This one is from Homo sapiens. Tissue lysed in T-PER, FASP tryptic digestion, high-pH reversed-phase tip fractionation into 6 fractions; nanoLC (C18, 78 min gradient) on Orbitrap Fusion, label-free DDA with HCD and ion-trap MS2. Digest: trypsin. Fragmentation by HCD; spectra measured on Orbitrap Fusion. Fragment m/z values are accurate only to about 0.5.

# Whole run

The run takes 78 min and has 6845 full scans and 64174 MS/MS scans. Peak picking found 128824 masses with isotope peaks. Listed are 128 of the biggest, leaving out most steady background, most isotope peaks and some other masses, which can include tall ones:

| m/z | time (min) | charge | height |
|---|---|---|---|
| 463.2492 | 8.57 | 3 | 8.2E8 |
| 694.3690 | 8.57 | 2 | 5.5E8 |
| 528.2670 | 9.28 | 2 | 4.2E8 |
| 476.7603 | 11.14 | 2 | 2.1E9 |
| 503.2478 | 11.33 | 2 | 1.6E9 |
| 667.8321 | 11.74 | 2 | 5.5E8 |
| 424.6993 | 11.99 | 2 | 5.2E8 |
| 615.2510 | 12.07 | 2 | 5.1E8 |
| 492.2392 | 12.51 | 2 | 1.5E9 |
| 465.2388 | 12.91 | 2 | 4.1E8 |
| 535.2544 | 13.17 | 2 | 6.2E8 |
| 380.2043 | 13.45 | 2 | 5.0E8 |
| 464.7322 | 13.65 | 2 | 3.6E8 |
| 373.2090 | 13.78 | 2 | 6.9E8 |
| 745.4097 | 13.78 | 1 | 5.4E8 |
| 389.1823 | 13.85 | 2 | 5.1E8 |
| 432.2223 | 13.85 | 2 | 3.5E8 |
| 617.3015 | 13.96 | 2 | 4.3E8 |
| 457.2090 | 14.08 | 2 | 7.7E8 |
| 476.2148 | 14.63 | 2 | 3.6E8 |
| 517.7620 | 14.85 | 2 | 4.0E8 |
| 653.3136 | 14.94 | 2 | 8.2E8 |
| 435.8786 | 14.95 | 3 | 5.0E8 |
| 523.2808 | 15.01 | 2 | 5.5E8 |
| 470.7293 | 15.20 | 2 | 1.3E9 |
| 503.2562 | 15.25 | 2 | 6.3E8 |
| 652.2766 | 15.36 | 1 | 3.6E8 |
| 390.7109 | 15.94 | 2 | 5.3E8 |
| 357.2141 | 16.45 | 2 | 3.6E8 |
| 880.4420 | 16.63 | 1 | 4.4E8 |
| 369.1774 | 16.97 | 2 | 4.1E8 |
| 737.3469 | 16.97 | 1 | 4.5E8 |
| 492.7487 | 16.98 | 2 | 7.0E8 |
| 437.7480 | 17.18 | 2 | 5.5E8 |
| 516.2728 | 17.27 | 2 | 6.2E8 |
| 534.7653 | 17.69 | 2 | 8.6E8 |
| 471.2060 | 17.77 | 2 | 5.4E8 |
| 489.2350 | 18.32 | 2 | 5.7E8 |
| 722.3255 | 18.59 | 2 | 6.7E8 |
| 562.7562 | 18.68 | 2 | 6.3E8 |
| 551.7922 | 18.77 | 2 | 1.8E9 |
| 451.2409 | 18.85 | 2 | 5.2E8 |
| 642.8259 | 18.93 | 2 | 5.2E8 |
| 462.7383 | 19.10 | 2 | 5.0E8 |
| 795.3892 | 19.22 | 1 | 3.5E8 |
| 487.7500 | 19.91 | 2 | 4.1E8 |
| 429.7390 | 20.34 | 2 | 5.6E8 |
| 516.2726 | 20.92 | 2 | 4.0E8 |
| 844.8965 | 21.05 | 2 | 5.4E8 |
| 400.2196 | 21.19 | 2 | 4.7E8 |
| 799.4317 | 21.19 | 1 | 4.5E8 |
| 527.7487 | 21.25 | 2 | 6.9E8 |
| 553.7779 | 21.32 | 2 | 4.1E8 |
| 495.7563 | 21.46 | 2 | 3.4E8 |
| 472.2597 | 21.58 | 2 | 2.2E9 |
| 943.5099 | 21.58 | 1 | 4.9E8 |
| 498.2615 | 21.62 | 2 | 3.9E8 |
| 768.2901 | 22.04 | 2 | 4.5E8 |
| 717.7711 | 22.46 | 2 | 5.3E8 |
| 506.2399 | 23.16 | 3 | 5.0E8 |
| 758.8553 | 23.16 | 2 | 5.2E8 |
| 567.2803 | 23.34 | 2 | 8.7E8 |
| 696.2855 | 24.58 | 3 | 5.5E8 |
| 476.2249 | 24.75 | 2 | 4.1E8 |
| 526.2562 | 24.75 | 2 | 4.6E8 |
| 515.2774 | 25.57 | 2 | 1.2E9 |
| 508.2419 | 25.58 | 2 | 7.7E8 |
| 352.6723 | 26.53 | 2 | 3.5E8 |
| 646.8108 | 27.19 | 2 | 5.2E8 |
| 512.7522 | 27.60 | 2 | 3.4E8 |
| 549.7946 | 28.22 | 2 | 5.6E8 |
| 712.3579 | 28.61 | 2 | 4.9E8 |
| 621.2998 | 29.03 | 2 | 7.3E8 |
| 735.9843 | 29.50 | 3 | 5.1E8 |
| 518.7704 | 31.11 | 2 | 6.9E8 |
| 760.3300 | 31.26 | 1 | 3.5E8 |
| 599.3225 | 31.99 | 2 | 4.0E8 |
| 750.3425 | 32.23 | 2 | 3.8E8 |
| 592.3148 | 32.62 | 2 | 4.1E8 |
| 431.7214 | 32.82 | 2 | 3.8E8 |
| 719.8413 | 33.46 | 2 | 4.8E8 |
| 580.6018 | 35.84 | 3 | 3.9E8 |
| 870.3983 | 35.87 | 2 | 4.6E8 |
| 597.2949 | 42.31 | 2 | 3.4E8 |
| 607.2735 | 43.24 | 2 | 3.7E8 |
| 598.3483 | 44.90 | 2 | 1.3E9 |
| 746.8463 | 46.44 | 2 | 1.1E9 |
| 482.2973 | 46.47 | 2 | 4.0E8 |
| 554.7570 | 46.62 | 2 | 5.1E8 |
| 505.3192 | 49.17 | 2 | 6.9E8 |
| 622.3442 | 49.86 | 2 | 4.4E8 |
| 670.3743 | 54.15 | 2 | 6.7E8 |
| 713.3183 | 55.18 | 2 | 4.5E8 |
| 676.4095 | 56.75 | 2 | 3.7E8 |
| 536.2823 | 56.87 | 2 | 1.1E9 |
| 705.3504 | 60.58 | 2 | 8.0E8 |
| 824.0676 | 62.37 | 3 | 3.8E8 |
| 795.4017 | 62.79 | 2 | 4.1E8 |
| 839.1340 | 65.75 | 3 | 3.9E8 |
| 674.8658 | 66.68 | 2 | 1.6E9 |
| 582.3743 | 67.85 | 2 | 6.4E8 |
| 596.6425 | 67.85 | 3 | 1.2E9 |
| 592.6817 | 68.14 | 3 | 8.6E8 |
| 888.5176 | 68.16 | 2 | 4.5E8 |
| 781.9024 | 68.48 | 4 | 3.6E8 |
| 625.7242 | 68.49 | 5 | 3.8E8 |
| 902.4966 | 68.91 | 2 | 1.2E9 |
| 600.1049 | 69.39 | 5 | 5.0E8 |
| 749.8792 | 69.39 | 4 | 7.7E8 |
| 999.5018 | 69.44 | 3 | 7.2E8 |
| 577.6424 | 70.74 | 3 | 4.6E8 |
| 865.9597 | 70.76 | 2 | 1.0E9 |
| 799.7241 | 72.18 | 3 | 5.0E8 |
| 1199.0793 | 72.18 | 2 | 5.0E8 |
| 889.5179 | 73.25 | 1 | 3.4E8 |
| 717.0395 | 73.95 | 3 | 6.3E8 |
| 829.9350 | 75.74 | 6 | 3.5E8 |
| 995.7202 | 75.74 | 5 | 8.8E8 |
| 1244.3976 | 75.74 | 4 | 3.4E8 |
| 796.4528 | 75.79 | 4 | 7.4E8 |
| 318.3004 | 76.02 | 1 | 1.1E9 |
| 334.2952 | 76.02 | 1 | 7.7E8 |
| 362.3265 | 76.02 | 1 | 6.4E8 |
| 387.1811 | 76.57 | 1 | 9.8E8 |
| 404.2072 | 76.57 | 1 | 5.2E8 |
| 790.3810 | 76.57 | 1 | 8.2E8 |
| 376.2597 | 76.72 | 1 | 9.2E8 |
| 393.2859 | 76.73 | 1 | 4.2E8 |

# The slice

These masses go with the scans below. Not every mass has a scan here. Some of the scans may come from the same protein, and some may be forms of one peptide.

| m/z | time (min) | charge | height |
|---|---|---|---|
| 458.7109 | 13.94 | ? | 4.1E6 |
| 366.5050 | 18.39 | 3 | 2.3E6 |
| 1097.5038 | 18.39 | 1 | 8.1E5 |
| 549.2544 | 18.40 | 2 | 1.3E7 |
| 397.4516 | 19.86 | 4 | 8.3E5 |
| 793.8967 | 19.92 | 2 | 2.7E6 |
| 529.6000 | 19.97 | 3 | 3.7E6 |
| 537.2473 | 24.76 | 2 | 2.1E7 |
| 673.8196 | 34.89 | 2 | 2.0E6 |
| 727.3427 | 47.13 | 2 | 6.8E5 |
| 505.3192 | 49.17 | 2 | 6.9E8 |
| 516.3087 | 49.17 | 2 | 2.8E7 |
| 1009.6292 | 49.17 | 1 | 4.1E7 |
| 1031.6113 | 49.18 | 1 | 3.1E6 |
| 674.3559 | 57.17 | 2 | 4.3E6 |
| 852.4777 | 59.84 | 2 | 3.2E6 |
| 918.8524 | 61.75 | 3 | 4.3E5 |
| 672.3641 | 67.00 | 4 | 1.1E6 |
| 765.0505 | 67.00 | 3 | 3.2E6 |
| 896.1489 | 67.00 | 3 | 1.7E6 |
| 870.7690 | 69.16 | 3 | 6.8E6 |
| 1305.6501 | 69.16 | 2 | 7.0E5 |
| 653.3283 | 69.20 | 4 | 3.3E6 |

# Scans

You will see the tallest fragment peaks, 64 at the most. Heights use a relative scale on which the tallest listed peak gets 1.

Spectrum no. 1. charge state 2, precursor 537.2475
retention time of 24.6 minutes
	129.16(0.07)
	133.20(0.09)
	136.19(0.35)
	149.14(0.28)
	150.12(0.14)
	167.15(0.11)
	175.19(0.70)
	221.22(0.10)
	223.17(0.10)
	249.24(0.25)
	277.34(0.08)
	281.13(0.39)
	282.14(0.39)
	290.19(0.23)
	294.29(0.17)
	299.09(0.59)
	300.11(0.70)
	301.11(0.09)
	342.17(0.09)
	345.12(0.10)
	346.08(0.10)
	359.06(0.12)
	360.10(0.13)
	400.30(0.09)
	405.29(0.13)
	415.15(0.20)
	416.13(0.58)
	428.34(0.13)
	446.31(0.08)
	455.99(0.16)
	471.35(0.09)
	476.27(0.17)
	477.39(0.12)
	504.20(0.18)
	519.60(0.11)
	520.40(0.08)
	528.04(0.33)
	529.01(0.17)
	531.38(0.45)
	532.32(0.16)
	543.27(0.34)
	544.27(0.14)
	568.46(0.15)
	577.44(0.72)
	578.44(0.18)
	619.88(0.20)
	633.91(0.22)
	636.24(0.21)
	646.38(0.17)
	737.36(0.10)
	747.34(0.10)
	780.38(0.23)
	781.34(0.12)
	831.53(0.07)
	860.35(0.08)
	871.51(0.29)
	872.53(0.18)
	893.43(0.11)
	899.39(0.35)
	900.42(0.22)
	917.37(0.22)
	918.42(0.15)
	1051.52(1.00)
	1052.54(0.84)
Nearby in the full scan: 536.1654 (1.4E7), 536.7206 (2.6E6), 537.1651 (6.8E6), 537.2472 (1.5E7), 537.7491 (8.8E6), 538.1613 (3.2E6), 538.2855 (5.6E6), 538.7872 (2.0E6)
Matched peaks:
m/z 175.19: y1 +R
m/z 531.38: y5
m/z 646.38: y6 +D
m/z 455.99: y8^2 +LE[+21.9819]
m/z 277.34: b2 +YL
m/z 428.34: b3 +E[+21.9819]
m/z 543.27: b4 +D
m/z 899.39: b8
m/z 780.38: y7-NH3
m/z 893.43: y8-NH3
m/z 249.24: a2
m/z 400.30: a3 or y3-NH3
m/z 528.04: parent-H2O^2
m/z 532.32: y5+i
m/z 544.27: b4+i
m/z 781.34: y7-NH3+i
m/z 900.42: b8+i
Potential peptides:
  YLEDGGLER with a sodium ion in place of a proton (+21.982 Da); the site is not settled [0.90]

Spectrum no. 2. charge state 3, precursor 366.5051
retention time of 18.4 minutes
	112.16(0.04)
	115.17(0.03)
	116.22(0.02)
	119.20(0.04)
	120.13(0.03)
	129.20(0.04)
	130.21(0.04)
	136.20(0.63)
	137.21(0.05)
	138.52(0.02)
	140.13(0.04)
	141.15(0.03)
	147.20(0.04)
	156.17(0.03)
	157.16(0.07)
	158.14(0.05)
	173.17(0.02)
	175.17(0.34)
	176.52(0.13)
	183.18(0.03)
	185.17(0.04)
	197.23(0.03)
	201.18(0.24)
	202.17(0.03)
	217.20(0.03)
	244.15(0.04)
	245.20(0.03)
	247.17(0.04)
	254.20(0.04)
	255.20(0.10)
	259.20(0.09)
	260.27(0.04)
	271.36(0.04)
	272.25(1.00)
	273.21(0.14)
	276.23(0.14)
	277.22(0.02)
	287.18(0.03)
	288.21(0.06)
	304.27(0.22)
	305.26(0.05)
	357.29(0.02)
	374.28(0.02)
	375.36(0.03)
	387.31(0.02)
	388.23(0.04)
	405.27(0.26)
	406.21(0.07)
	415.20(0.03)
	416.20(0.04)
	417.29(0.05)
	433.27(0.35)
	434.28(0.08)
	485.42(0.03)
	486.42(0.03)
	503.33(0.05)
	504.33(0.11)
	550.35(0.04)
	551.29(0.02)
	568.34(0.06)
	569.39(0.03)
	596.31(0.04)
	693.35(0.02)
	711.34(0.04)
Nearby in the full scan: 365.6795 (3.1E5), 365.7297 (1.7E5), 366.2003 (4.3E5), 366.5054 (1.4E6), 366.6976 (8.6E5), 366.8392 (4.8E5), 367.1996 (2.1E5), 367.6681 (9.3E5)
Matched peaks:
m/z 175.17: y1 +R
m/z 272.25: y2 +P
m/z 387.31: y3 +D
m/z 304.27: b2 +RF
m/z 433.27: b3 +E
m/z 596.31: b4 +Y
m/z 711.34: b5 +D
m/z 255.20: y2-NH3
m/z 129.20: a1
m/z 276.23: a2
m/z 136.20: imm(Y)
m/z 434.28: b3+i
Potential peptides:
  RFEYDDPR [0.99]

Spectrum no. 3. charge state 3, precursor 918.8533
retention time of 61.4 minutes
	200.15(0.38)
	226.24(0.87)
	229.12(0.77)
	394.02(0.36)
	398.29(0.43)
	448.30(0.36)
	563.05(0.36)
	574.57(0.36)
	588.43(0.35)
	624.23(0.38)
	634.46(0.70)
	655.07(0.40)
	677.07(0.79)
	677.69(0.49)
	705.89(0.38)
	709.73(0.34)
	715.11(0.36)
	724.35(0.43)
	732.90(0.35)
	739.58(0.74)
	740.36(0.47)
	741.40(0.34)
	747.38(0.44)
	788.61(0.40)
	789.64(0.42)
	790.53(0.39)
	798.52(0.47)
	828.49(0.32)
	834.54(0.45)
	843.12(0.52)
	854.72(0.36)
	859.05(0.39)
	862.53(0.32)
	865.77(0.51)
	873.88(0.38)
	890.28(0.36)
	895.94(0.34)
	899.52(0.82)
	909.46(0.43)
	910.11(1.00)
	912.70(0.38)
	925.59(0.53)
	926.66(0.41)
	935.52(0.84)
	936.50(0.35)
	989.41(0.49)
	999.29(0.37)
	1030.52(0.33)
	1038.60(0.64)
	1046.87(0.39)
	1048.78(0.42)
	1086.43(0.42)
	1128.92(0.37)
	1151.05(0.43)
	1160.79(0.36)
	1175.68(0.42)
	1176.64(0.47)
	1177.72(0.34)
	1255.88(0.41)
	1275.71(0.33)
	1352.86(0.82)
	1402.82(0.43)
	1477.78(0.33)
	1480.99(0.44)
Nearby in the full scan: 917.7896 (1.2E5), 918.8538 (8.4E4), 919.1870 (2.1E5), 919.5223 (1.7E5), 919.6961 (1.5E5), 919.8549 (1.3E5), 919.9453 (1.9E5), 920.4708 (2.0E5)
Matched peaks:
m/z 229.12: y2 +PL
m/z 1030.52: y10
m/z 1255.88: y12 +PQ
m/z 1352.86: y13 +P
m/z 677.07: y13^2
m/z 1480.99: y14 +K
m/z 859.05: y16^2 +HV
m/z 989.41: y18^2 +FI
m/z 925.59: b8
m/z 1038.60: b9 +I
m/z 1175.68: b10 +H
m/z 588.43: b10^2
m/z 1402.82: b12 +VK
m/z 1151.05: b21^2
Potential peptides:
  IEGLDIHFIHVKPPQLPAGHTPKPL [0.75]

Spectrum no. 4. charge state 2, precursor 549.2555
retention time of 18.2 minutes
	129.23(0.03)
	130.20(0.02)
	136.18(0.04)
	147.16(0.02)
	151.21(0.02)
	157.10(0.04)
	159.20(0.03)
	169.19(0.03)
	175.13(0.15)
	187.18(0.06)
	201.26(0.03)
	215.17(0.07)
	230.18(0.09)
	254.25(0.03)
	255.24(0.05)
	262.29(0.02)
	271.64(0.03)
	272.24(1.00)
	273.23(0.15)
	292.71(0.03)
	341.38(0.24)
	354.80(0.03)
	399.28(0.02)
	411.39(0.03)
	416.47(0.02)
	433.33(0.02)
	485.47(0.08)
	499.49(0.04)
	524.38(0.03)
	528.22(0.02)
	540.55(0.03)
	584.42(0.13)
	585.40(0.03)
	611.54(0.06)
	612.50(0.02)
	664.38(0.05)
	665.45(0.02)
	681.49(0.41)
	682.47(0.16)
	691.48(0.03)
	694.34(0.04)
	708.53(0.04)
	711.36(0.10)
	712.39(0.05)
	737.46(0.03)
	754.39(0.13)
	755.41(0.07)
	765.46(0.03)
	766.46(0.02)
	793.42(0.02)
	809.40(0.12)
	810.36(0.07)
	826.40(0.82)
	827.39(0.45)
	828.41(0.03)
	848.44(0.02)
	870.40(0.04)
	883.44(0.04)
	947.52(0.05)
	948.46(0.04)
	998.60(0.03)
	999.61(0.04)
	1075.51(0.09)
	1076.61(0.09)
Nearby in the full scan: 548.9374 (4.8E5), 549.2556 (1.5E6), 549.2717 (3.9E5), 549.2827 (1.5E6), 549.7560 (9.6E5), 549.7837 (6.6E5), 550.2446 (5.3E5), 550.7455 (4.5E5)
The same neutral mass as scan 2, at another charge and at about the same time. Shared peaks include scan 2's b3, b5, y1 and y2.
Matched peaks:
m/z 175.13: y1 +R
m/z 272.24: y2 +P
m/z 433.33: b3 +RFE
m/z 711.36: b5 +YD
m/z 826.40: b6 +D
m/z 157.10: y1-H2O
m/z 254.25: y2-H2O
m/z 255.24: y2-NH3
m/z 694.34: b5-NH3
m/z 809.40: b6-NH3
m/z 129.23: a1
m/z 136.18: imm(Y)
m/z 712.39: b5+i
m/z 810.36: b6-NH3+i
m/z 827.39: b6+i
Potential peptides:
  RFEYDDPR [0.90]

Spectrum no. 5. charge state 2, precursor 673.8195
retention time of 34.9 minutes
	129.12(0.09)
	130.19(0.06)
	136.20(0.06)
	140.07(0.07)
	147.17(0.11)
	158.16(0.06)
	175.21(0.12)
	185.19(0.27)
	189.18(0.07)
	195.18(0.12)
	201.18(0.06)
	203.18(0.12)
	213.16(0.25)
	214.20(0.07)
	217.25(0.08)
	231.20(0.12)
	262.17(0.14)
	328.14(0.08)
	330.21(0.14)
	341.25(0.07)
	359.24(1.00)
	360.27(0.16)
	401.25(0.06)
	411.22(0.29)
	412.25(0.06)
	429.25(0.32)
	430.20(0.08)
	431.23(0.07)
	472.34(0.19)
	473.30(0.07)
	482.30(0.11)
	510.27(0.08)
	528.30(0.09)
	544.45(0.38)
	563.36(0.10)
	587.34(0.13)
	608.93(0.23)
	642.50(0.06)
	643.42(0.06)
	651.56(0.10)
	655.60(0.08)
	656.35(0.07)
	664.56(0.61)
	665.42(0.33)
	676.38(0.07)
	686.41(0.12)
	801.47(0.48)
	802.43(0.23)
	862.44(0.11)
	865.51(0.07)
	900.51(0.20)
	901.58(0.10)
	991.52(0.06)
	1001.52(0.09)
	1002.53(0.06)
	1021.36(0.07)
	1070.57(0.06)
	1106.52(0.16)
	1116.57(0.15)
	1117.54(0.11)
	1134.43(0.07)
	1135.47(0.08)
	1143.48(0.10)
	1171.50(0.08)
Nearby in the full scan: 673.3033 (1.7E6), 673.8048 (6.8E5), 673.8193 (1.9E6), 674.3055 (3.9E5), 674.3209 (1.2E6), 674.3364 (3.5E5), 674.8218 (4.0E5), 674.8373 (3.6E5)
Matched peaks:
m/z 147.17: y1 +K
m/z 262.17: y2 +D
m/z 359.24: y3 +P
m/z 472.34: y4 +I
m/z 587.34: y5 +D
m/z 686.41: y6 +V
m/z 801.47: y7 +D
m/z 401.25: y7^2
m/z 900.51: y8 +V
m/z 1001.52: y9 +T
m/z 1116.57: y10 +D
m/z 231.20: b2 +ET
m/z 129.12: y1-H2O
m/z 341.25: y3-H2O
m/z 213.16: b2-H2O
m/z 328.14: b3-H2O
m/z 429.25: b4-H2O
m/z 528.30: b5-H2O
m/z 643.42: b6-H2O
m/z 203.18: a2
m/z 664.56: parent-H2O^2
m/z 360.27: y3+i
m/z 430.20: b4-H2O+i
m/z 473.30: y4+i
m/z 802.43: y7+i
m/z 901.58: y8+i
m/z 1002.53: y9+i
m/z 1117.54: y10+i
Potential peptides:
  ETDTVDVDIPDK [0.99]

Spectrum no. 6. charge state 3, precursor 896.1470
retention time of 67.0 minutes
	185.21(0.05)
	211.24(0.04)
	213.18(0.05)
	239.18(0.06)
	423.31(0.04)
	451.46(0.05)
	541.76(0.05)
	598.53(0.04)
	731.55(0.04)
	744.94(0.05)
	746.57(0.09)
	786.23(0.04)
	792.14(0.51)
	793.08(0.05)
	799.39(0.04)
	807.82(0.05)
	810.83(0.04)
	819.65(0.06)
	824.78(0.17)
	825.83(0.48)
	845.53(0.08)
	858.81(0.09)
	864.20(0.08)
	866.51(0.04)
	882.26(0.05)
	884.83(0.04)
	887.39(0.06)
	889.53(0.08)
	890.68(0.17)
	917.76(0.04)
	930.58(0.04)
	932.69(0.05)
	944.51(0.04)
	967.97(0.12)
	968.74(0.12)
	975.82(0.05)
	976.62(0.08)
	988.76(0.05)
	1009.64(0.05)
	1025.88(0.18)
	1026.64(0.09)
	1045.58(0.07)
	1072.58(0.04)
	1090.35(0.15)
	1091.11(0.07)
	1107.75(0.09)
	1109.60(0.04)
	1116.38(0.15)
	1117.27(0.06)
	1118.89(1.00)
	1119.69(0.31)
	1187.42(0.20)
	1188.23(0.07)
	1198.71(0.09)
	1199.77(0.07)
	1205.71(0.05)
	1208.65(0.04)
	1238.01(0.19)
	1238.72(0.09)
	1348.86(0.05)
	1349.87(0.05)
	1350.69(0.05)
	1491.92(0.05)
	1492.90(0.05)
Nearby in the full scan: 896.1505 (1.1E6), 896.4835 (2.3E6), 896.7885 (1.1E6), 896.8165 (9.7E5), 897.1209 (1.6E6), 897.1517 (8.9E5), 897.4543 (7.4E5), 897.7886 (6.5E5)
Matched peaks:
m/z 887.39: y8
m/z 1198.71: y11 +PIT
m/z 1491.92: y14 +PPV
m/z 746.57: y14^2
m/z 824.78: y15^2 +R
m/z 882.26: y16^2 +D
m/z 917.76: y17^2 +A
m/z 967.97: y18^2 +T
m/z 1025.88: y19^2 +D
m/z 1090.35: y20^2 +E
m/z 1118.89: y21^2 +G
m/z 1187.42: y22^2 +H
m/z 792.14: y22^3
m/z 1238.01: y23^2 +T
m/z 825.83: y23^3
m/z 858.81: y24^3 +V
m/z 213.18: b2 +LV
m/z 451.46: b4 +TH
m/z 598.53: b11^2
m/z 744.94: b14^2 +PPV
m/z 185.21: a2
m/z 423.31: a4
m/z 1199.77: y11+i
m/z 1492.90: y14+i
Potential peptides:
  LVTHGEDTADRPPVPITQILGFGPR [0.99]

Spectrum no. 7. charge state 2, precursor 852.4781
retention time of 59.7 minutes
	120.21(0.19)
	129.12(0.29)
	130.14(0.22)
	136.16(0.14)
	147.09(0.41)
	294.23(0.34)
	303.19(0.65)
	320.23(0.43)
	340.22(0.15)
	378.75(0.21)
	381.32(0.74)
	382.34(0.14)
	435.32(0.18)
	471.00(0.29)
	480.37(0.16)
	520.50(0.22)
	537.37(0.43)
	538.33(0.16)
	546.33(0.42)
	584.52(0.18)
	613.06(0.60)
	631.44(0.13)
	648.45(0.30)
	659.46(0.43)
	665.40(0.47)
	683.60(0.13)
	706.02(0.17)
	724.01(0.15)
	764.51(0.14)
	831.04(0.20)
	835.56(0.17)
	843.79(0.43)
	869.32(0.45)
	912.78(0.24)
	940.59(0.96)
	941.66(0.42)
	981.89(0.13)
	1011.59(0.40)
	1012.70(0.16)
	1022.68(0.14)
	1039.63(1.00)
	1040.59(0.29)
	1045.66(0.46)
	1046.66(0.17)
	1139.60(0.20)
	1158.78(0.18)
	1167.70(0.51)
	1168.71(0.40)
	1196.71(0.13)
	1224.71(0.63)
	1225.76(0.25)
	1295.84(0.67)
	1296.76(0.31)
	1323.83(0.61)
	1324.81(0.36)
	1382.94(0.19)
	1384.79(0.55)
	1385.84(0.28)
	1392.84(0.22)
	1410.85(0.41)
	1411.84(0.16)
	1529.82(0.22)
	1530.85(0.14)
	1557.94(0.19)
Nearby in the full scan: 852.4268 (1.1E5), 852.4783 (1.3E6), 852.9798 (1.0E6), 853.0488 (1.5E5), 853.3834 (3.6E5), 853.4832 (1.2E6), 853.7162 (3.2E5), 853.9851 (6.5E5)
Matched peaks:
m/z 147.09: y1 +K
m/z 294.23: y2 +F
m/z 381.32: y3 +S
m/z 480.37: y4 +V
m/z 537.37: y5 +G
m/z 665.40: y6 +Q
m/z 764.51: y7 +V
m/z 835.56: y8 +A
m/z 1045.66: y10 +PL
m/z 1158.78: y11 +L
m/z 1384.79: y13 +PE
m/z 320.23: b2 +YR
m/z 546.33: b4 +PE
m/z 659.46: b5 +L
m/z 435.32: b7^2 +PL
m/z 940.59: b8 +A
m/z 471.00: b8^2
m/z 1039.63: b9 +V
m/z 520.50: b9^2
m/z 1167.70: b10 +Q
m/z 584.52: b10^2
m/z 1224.71: b11 +G
m/z 613.06: b11^2
m/z 1323.83: b12 +V
m/z 1410.85: b13 +S
m/z 706.02: b13^2
m/z 1557.94: b14 +F
m/z 129.12: y1-H2O
m/z 648.45: y6-NH3
m/z 303.19: b2-NH3
m/z 1022.68: b9-NH3
m/z 1392.84: b13-H2O
m/z 631.44: a5
m/z 1196.71: a11
m/z 843.79: parent-H2O^2
m/z 120.21: imm(F)
m/z 382.34: y3+i
m/z 538.33: y5+i
m/z 941.66: b8+i
m/z 1040.59: b9+i
m/z 1046.66: y10+i
m/z 1168.71: b10+i
m/z 1225.76: b11+i
m/z 1324.81: b12+i
m/z 1385.84: y13+i
m/z 1411.84: b13+i
Potential peptides:
  YRPELPLAVQGVSFK [0.99]

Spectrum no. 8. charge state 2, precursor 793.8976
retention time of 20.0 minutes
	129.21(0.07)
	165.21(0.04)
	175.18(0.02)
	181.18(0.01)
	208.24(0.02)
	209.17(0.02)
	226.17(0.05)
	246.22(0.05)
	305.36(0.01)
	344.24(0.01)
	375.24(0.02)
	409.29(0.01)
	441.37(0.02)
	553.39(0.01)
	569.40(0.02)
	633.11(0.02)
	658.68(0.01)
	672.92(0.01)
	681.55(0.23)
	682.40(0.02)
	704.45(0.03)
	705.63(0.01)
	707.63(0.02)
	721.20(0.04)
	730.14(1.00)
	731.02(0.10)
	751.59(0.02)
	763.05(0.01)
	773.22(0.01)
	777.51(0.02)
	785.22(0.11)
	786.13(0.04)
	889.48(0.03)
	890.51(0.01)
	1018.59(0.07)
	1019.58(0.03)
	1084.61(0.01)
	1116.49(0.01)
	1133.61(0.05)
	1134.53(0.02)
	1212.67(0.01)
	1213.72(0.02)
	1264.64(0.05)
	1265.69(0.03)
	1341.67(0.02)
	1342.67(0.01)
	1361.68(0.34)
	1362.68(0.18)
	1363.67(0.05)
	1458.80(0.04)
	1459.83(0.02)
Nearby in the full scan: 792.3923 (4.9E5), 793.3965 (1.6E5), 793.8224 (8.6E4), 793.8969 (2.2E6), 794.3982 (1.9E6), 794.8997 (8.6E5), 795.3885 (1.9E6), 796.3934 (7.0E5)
Matched peaks:
m/z 175.18: y1 +R
m/z 246.22: y2 +A
m/z 375.24: y3 +E
m/z 704.45: y6 +SLE
m/z 889.48: y7 +K[+57.0215]
m/z 1018.59: y8 +E
m/z 1133.61: y9 +D
m/z 1264.64: y10 +M
m/z 633.11: y10^2
m/z 1361.68: y11 +P
m/z 681.55: y11^2
m/z 1458.80: y12 +P
m/z 730.14: y12^2
m/z 226.17: b2 +KP
m/z 1212.67: b10
m/z 1341.67: b11 +E
m/z 208.24: b2-H2O
m/z 785.22: parent-H2O^2
m/z 705.63: y6+i
m/z 890.51: y7+i
m/z 1019.58: y8+i
m/z 1134.53: y9+i
m/z 1265.69: y10+i
m/z 1342.67: b11+i
m/z 1362.68: y11+i
m/z 1459.83: y12+i
Potential peptides:
  KPPMDEK[+57.0215]SLEEAR [0.90]

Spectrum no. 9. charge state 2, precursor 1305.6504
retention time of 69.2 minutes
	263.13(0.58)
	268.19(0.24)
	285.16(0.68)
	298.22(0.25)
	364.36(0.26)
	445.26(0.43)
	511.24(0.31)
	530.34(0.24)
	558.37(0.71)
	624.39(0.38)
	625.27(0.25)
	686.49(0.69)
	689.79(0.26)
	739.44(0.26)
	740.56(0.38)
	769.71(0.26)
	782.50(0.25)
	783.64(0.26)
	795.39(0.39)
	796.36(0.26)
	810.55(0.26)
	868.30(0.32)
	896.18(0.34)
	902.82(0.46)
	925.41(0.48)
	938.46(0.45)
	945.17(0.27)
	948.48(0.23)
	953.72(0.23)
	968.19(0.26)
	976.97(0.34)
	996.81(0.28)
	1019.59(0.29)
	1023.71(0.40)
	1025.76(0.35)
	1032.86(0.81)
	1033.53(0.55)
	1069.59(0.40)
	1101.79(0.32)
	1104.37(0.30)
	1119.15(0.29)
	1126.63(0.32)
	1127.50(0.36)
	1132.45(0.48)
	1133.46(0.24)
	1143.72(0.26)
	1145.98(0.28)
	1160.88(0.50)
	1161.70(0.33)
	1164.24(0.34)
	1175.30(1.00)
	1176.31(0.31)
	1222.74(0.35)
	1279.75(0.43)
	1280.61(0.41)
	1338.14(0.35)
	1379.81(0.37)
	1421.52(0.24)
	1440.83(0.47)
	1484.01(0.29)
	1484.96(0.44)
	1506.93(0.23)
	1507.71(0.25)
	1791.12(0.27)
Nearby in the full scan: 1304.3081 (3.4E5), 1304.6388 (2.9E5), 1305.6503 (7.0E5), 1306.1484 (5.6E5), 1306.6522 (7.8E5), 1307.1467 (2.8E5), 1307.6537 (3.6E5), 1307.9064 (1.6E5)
Matched peaks:
m/z 263.13: y2 +PF
m/z 948.48: y8
m/z 285.16: b2 +FH
m/z 511.24: b4 +PE
m/z 795.39: b6 +HF
m/z 1279.75: b11
m/z 782.50: b13^2 +HF
m/z 896.18: b15^2 +VK
m/z 1280.61: b11+i
Potential peptides:
  FHPEHFLDAQGHFVKPEAFLPF [0.90]

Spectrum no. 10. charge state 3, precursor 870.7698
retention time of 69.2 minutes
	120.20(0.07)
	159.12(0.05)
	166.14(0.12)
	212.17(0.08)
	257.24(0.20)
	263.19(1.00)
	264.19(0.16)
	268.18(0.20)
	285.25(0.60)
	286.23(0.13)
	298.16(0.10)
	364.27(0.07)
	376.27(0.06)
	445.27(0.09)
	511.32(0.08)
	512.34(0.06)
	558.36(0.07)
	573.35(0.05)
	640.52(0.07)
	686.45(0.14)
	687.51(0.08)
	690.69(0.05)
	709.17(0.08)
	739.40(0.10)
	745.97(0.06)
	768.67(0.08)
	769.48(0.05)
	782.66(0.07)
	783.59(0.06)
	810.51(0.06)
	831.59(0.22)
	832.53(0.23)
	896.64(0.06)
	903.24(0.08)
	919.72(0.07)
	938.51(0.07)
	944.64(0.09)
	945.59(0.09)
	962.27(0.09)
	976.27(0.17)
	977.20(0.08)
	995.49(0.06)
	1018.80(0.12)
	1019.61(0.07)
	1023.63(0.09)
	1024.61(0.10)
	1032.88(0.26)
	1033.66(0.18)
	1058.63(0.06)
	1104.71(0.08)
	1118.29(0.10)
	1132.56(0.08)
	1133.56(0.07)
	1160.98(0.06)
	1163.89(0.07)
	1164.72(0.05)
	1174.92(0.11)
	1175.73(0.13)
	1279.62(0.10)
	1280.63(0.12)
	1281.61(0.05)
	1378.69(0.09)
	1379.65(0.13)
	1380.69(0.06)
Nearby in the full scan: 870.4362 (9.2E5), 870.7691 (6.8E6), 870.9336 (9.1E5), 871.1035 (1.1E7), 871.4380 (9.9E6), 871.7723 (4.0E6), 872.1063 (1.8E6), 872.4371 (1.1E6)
Same neutral mass as scan 9, at another charge and at about the same time. Recurring here: scan 9's b2, b4, b11, b13^2 and y2.
Matched peaks:
m/z 166.14: y1 +F
m/z 263.19: y2 +P
m/z 376.27: y3 +L
m/z 1163.89: y20^2
m/z 285.25: b2 +FH
m/z 511.32: b4 +PE
m/z 1023.63: b8
m/z 1279.62: b11 +AQG
m/z 640.52: b11^2
m/z 709.17: b12^2 +H
m/z 782.66: b13^2 +F
m/z 944.64: b16^2 +VKP
m/z 1118.29: b19^2 +EAF
m/z 1174.92: b20^2 +L
m/z 364.27: b3-H2O
m/z 257.24: a2
m/z 995.49: a8
Potential peptides:
  FHPEHFLDAQGHFVKPEAFLPF [0.99]

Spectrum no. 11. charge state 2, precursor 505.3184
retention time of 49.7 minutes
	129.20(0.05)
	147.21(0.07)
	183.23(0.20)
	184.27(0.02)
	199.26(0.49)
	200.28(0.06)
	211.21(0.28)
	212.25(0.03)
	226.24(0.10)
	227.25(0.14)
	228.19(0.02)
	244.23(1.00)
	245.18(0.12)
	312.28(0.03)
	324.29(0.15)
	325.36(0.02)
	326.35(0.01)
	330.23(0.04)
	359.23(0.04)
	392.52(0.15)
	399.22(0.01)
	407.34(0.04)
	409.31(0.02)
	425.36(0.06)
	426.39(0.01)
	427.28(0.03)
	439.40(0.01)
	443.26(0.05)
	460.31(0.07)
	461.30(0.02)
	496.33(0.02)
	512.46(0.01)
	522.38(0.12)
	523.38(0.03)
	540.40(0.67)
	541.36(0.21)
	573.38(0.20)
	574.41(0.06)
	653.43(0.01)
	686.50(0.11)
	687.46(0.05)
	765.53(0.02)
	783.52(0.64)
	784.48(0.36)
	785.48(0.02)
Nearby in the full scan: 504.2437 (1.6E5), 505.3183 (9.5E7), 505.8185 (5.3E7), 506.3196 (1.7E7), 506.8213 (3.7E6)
Matched peaks:
m/z 147.21: y1 +K
m/z 244.23: y2 +P
m/z 359.23: y3 +D
m/z 460.31: y4 +T
m/z 573.38: y5 +L
m/z 686.50: y6 +L
m/z 783.52: y7 +P
m/z 392.52: y7^2
m/z 227.25: b2 +II
m/z 324.29: b3 +P
m/z 129.20: y1-H2O
m/z 226.24: y2-H2O
m/z 443.26: y4-NH3
m/z 765.53: y7-H2O
m/z 199.26: a2
m/z 409.31: a4
m/z 522.38: a5
m/z 496.33: parent-H2O^2
m/z 461.30: y4+i
m/z 574.41: y5+i
m/z 687.46: y6+i
m/z 784.48: y7+i
Potential peptides:
  IIPLLTDPK [0.99]

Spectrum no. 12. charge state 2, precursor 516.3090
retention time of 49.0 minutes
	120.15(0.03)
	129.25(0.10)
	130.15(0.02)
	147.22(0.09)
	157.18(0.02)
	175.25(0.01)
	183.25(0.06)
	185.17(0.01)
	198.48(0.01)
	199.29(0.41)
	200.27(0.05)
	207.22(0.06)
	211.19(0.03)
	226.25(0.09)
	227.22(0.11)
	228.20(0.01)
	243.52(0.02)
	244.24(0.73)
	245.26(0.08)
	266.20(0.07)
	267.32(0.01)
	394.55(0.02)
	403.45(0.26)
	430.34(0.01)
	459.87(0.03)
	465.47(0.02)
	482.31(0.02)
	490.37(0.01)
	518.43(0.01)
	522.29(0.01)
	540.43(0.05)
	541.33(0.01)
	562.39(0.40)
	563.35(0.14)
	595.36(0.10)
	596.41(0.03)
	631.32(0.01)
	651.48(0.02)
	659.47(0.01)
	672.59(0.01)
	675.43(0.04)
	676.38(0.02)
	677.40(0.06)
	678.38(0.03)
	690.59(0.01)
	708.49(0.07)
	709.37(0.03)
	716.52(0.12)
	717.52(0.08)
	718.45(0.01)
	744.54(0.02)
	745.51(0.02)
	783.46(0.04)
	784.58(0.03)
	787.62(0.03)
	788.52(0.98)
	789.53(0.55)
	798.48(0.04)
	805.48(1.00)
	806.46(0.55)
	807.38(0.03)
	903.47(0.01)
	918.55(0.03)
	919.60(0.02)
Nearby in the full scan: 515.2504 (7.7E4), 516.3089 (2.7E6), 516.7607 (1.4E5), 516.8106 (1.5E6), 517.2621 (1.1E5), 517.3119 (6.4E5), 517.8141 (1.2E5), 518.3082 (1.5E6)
Compared with scan 11, the neutral mass is about 21.98 Da heavier. Recurring here: that scan's b2, y1 and y2. Moved by the same mass, divided by the ion's charge: scan 11's y5 to 595.36, y6 to 708.49, y7 to 805.48, y7^2 to 403.45.
Matched peaks:
m/z 147.22: y1 +K
m/z 244.24: y2 +P
m/z 595.36: y5 +LTD[+21.9819]
m/z 708.49: y6 +L
m/z 805.48: y7 +P
m/z 403.45: y7^2
m/z 918.55: y8 +I
m/z 459.87: y8^2
m/z 227.22: b2 +II
m/z 788.52: b7
m/z 129.25: y1-H2O
m/z 226.25: y2-H2O
m/z 787.62: y7-H2O
m/z 199.29: a2
m/z 596.41: y5+i
m/z 709.37: y6+i
m/z 789.53: b7+i
m/z 806.46: y7+i
m/z 919.60: y8+i
Potential peptides:
  IIPLLTDPK with a sodium ion in place of a proton (+21.982 Da); the site is not settled [0.90]

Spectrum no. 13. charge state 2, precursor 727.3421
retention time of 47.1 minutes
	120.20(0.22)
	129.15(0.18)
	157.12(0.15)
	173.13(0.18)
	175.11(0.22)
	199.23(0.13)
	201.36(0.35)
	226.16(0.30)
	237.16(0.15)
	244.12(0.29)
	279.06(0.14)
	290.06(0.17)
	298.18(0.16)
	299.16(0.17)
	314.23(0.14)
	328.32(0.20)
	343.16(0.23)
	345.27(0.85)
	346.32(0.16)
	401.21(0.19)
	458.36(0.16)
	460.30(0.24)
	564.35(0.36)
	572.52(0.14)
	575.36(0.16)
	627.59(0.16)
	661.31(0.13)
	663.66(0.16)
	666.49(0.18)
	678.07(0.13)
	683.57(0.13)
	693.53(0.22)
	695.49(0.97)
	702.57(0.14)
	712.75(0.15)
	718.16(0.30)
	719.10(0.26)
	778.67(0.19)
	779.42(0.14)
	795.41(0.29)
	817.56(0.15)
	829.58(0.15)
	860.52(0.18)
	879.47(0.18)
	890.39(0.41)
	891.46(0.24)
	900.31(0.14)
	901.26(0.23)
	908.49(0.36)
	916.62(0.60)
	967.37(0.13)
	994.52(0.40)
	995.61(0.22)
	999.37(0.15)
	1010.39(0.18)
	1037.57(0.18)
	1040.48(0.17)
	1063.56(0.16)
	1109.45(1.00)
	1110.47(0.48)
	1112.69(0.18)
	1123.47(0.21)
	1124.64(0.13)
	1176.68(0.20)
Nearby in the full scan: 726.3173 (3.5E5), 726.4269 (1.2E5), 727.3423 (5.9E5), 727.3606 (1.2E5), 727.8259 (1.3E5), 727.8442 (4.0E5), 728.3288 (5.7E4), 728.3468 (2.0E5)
Matched peaks:
m/z 175.11: y1 +R
m/z 345.27: y3 +LG
m/z 460.30: y4 +D
m/z 575.36: y5 +D
m/z 890.39: y8 +EGE
m/z 627.59: y11^2 +IID[+21.9819]
m/z 314.23: b3 +SLI
m/z 564.35: b5 +ID[+21.9819]
m/z 879.47: b8 +EGE
m/z 994.52: b9 +D
m/z 1109.45: b10 +D
m/z 157.12: y1-H2O
m/z 1010.39: y9-NH3
m/z 1123.47: y10-NH3
m/z 173.13: a2
m/z 891.46: y8+i
m/z 995.61: b9+i
m/z 1110.47: b10+i
m/z 1124.64: y10-NH3+i
Potential peptides:
  SLIIDEGEDDLGR and a sodium ion in place of a proton (+21.982 Da), position not fixed by the fragments [0.90]

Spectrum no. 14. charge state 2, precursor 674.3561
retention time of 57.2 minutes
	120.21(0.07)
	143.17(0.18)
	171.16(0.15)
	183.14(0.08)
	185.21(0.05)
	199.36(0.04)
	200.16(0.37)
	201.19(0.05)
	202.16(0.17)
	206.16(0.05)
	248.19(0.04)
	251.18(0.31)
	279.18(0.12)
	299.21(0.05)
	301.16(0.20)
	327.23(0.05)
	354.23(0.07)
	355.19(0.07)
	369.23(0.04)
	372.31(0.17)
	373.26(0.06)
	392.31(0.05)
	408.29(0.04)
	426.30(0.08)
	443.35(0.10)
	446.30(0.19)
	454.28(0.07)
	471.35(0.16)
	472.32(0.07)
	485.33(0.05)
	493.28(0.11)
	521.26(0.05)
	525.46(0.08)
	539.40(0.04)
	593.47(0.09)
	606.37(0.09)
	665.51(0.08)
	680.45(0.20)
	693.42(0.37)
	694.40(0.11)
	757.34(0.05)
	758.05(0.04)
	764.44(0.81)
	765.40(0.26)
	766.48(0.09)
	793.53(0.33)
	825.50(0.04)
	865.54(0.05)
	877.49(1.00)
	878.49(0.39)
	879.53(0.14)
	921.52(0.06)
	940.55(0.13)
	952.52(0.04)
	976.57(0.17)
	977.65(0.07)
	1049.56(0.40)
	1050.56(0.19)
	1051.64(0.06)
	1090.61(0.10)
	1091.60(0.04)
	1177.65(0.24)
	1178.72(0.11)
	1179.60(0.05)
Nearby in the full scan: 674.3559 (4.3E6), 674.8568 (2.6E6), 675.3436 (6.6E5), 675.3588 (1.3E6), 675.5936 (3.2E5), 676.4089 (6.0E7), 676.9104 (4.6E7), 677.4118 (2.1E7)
Matched peaks:
m/z 392.31: y3 +C[+57.0215]GR
m/z 493.28: y4 +T
m/z 606.37: y5 +L
m/z 693.42: y6 +S
m/z 764.44: y7 +A
m/z 877.49: y8 +I
m/z 976.57: y9 +V
m/z 1090.61: y10 +N
m/z 1177.65: y11 +S
m/z 171.16: b2 +AV
m/z 372.31: b4 +SN
m/z 471.35: b5 +V
m/z 354.23: b4-H2O
m/z 454.28: b5-NH3
m/z 143.17: a2
m/z 443.35: a5
m/z 665.51: parent-H2O^2
m/z 373.26: b4+i
m/z 472.32: b5+i
m/z 694.40: y6+i
m/z 765.40: y7+i
m/z 878.49: y8+i
m/z 977.65: y9+i
m/z 1091.60: y10+i
m/z 1178.72: y11+i
Potential peptides:
  AVSNVIASLTC[+57.0215]GR [0.99]

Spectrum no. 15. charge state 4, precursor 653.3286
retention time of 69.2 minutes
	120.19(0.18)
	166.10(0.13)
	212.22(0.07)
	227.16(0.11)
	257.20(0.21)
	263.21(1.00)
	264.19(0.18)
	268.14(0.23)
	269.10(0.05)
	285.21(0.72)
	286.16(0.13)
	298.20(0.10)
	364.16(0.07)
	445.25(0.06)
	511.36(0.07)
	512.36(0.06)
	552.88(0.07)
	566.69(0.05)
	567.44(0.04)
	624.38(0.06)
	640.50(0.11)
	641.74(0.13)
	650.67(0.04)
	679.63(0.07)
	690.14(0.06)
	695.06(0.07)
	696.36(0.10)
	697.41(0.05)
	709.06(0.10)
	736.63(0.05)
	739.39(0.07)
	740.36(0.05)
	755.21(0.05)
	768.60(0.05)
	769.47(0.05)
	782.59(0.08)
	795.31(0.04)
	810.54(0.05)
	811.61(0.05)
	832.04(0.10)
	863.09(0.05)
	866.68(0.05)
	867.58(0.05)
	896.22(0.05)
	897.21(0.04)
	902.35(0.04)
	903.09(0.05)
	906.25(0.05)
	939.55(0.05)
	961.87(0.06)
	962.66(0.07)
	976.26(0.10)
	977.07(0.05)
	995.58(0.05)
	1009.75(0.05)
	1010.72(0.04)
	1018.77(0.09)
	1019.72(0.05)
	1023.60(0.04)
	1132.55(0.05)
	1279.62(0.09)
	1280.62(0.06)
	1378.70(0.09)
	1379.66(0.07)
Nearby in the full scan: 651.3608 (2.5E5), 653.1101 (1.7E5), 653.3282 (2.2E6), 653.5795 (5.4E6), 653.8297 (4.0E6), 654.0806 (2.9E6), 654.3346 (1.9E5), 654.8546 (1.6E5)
The same neutral mass as scan 9, at another charge and at about the same time. The peaks in common include that scan's b2, b4, b6, b11, b13^2, b15^2 and y2.
Matched peaks:
m/z 166.10: y1 +F
m/z 263.21: y2 +P
m/z 285.21: b2 +FH
m/z 511.36: b4 +PE
m/z 795.31: b6 +HF
m/z 1023.60: b8 +LD
m/z 1279.62: b11 +AQG
m/z 640.50: b11^2
m/z 709.06: b12^2 +H
m/z 782.59: b13^2 +F
m/z 832.04: b14^2 +V
m/z 896.22: b15^2 +K
m/z 364.16: b3-H2O
m/z 257.20: a2
m/z 120.19: imm(F)
m/z 1280.62: b11+i
Potential peptides:
  FHPEHFLDAQGHFVKPEAFLPF [0.99]

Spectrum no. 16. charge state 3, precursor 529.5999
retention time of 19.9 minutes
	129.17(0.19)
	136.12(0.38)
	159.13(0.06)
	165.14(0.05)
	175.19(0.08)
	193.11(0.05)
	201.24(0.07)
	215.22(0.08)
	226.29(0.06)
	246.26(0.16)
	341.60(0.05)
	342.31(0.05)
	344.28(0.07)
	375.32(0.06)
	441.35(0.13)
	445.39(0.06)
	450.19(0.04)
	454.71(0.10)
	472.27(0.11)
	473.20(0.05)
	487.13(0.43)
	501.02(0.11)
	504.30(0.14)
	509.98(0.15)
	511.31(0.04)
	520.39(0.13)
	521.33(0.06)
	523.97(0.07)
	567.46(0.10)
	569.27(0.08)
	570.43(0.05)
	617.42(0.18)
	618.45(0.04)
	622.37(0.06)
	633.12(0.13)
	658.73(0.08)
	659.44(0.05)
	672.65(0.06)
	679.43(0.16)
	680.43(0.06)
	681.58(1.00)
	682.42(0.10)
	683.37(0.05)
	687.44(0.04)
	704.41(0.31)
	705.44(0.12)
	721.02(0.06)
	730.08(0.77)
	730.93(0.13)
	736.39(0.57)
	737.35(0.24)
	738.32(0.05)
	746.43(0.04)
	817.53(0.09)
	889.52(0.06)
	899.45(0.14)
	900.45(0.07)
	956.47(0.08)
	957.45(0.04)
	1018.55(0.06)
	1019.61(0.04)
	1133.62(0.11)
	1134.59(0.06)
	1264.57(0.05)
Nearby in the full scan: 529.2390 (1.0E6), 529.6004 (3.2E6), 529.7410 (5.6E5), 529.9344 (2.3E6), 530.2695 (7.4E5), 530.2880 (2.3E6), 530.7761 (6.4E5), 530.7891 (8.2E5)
The same neutral mass as scan 8, at another charge and at about the same time. The peaks in common include scan 8's y6, y7, y8, y9, y10, y10^2, y11^2 and y12^2.
Matched peaks:
m/z 175.19: y1 +R
m/z 246.26: y2 +A
m/z 375.32: y3 +E
m/z 504.30: y4 +E
m/z 617.42: y5 +L
m/z 704.41: y6 +S
m/z 889.52: y7 +K[+57.0215]
m/z 445.39: y7^2
m/z 1018.55: y8 +E
m/z 509.98: y8^2
m/z 1133.62: y9 +D
m/z 567.46: y9^2
m/z 1264.57: y10 +M
m/z 633.12: y10^2
m/z 681.58: y11^2 +P
m/z 454.71: y11^3
m/z 730.08: y12^2 +P
m/z 487.13: y12^3
m/z 226.29: b2 +KP
m/z 569.27: b5 +PMD
m/z 687.44: y6-NH3
m/z 501.02: y8-H2O^2
m/z 721.02: y12-H2O^2
m/z 618.45: y5+i
m/z 705.44: y6+i
m/z 1019.61: y8+i
m/z 1134.59: y9+i
Potential peptides:
  KPPMDEK[+57.0215]SLEEAR [0.90]

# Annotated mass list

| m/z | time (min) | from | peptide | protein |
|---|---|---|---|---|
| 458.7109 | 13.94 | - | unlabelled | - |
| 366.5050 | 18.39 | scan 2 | RFEYDDPR | CYP2D6 (or a close relative) |
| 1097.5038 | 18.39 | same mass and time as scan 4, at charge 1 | RFEYDDPR | CYP2D6 (or a close relative) |
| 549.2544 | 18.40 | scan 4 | RFEYDDPR | CYP2D6 (or a close relative) |
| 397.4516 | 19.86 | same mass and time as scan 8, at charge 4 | KPPMDEK[+57.0215]SLEEAR | GSTA1 (or a close relative) |
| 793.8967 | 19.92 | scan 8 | KPPMDEK[+57.0215]SLEEAR | GSTA1 (or a close relative) |
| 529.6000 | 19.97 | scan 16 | KPPMDEK[+57.0215]SLEEAR | GSTA1 (or a close relative) |
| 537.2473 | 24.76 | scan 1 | YLEDGGLER, carrying a sodium ion in place of a proton (+21.982 Da) at an undetermined site | EPHX1 |
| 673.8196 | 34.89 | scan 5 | ETDTVDVDIPDK | ABCC6 |
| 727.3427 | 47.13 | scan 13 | SLIIDEGEDDLGR with a sodium ion in place of a proton (+21.982 Da) (unlocalised) | CCS |
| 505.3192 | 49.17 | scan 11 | IIPLLTDPK | EPHX1 |
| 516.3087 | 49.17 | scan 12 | IIPLLTDPK with a sodium ion in place of a proton (+21.982 Da); the site is not settled | EPHX1 |
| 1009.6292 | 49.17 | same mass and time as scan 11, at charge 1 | IIPLLTDPK | EPHX1 |
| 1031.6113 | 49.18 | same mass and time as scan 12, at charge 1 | IIPLLTDPK plus a sodium ion in place of a proton (+21.982 Da), site not determined | EPHX1 |
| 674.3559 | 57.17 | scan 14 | AVSNVIASLTC[+57.0215]GR | CYP2D6 (or a close relative) |
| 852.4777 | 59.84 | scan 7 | YRPELPLAVQGVSFK | ABCC6 |
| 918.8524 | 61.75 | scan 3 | IEGLDIHFIHVKPPQLPAGHTPKPL (uncertain) | EPHX1, if the peptide is right |
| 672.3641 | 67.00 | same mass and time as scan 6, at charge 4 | LVTHGEDTADRPPVPITQILGFGPR | CYP2D6 |
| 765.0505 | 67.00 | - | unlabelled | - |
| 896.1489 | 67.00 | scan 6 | LVTHGEDTADRPPVPITQILGFGPR | CYP2D6 |
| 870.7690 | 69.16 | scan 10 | FHPEHFLDAQGHFVKPEAFLPF | CYP2D6 (or a close relative) |
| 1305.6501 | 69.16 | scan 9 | FHPEHFLDAQGHFVKPEAFLPF | CYP2D6 (or a close relative) |
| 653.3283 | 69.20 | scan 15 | FHPEHFLDAQGHFVKPEAFLPF | CYP2D6 (or a close relative) |

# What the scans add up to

- Scans 1, 11 and 12: 2 peptides of Epoxide hydrolase 1 (EPHX1, P07099). These scans cover residues 160-168 and 339-347 of its 455 residues. Scan 3 may belong here too.
- Scans 2, 4, 6, 9, 10, 14 and 15: 4 peptides of Cytochrome P450 2D6 (CYP2D6, P10635). These scans cover residues 91-115, 181-201 and 415-436 of its 497 residues. 3 of the peptides could also come from a close relative.
- Scans 5 and 7: 2 peptides of ATP-binding cassette sub-family C member 6 (ABCC6, O95255). These scans cover residues 1051-1062 and 1274-1288 of its 1503 residues.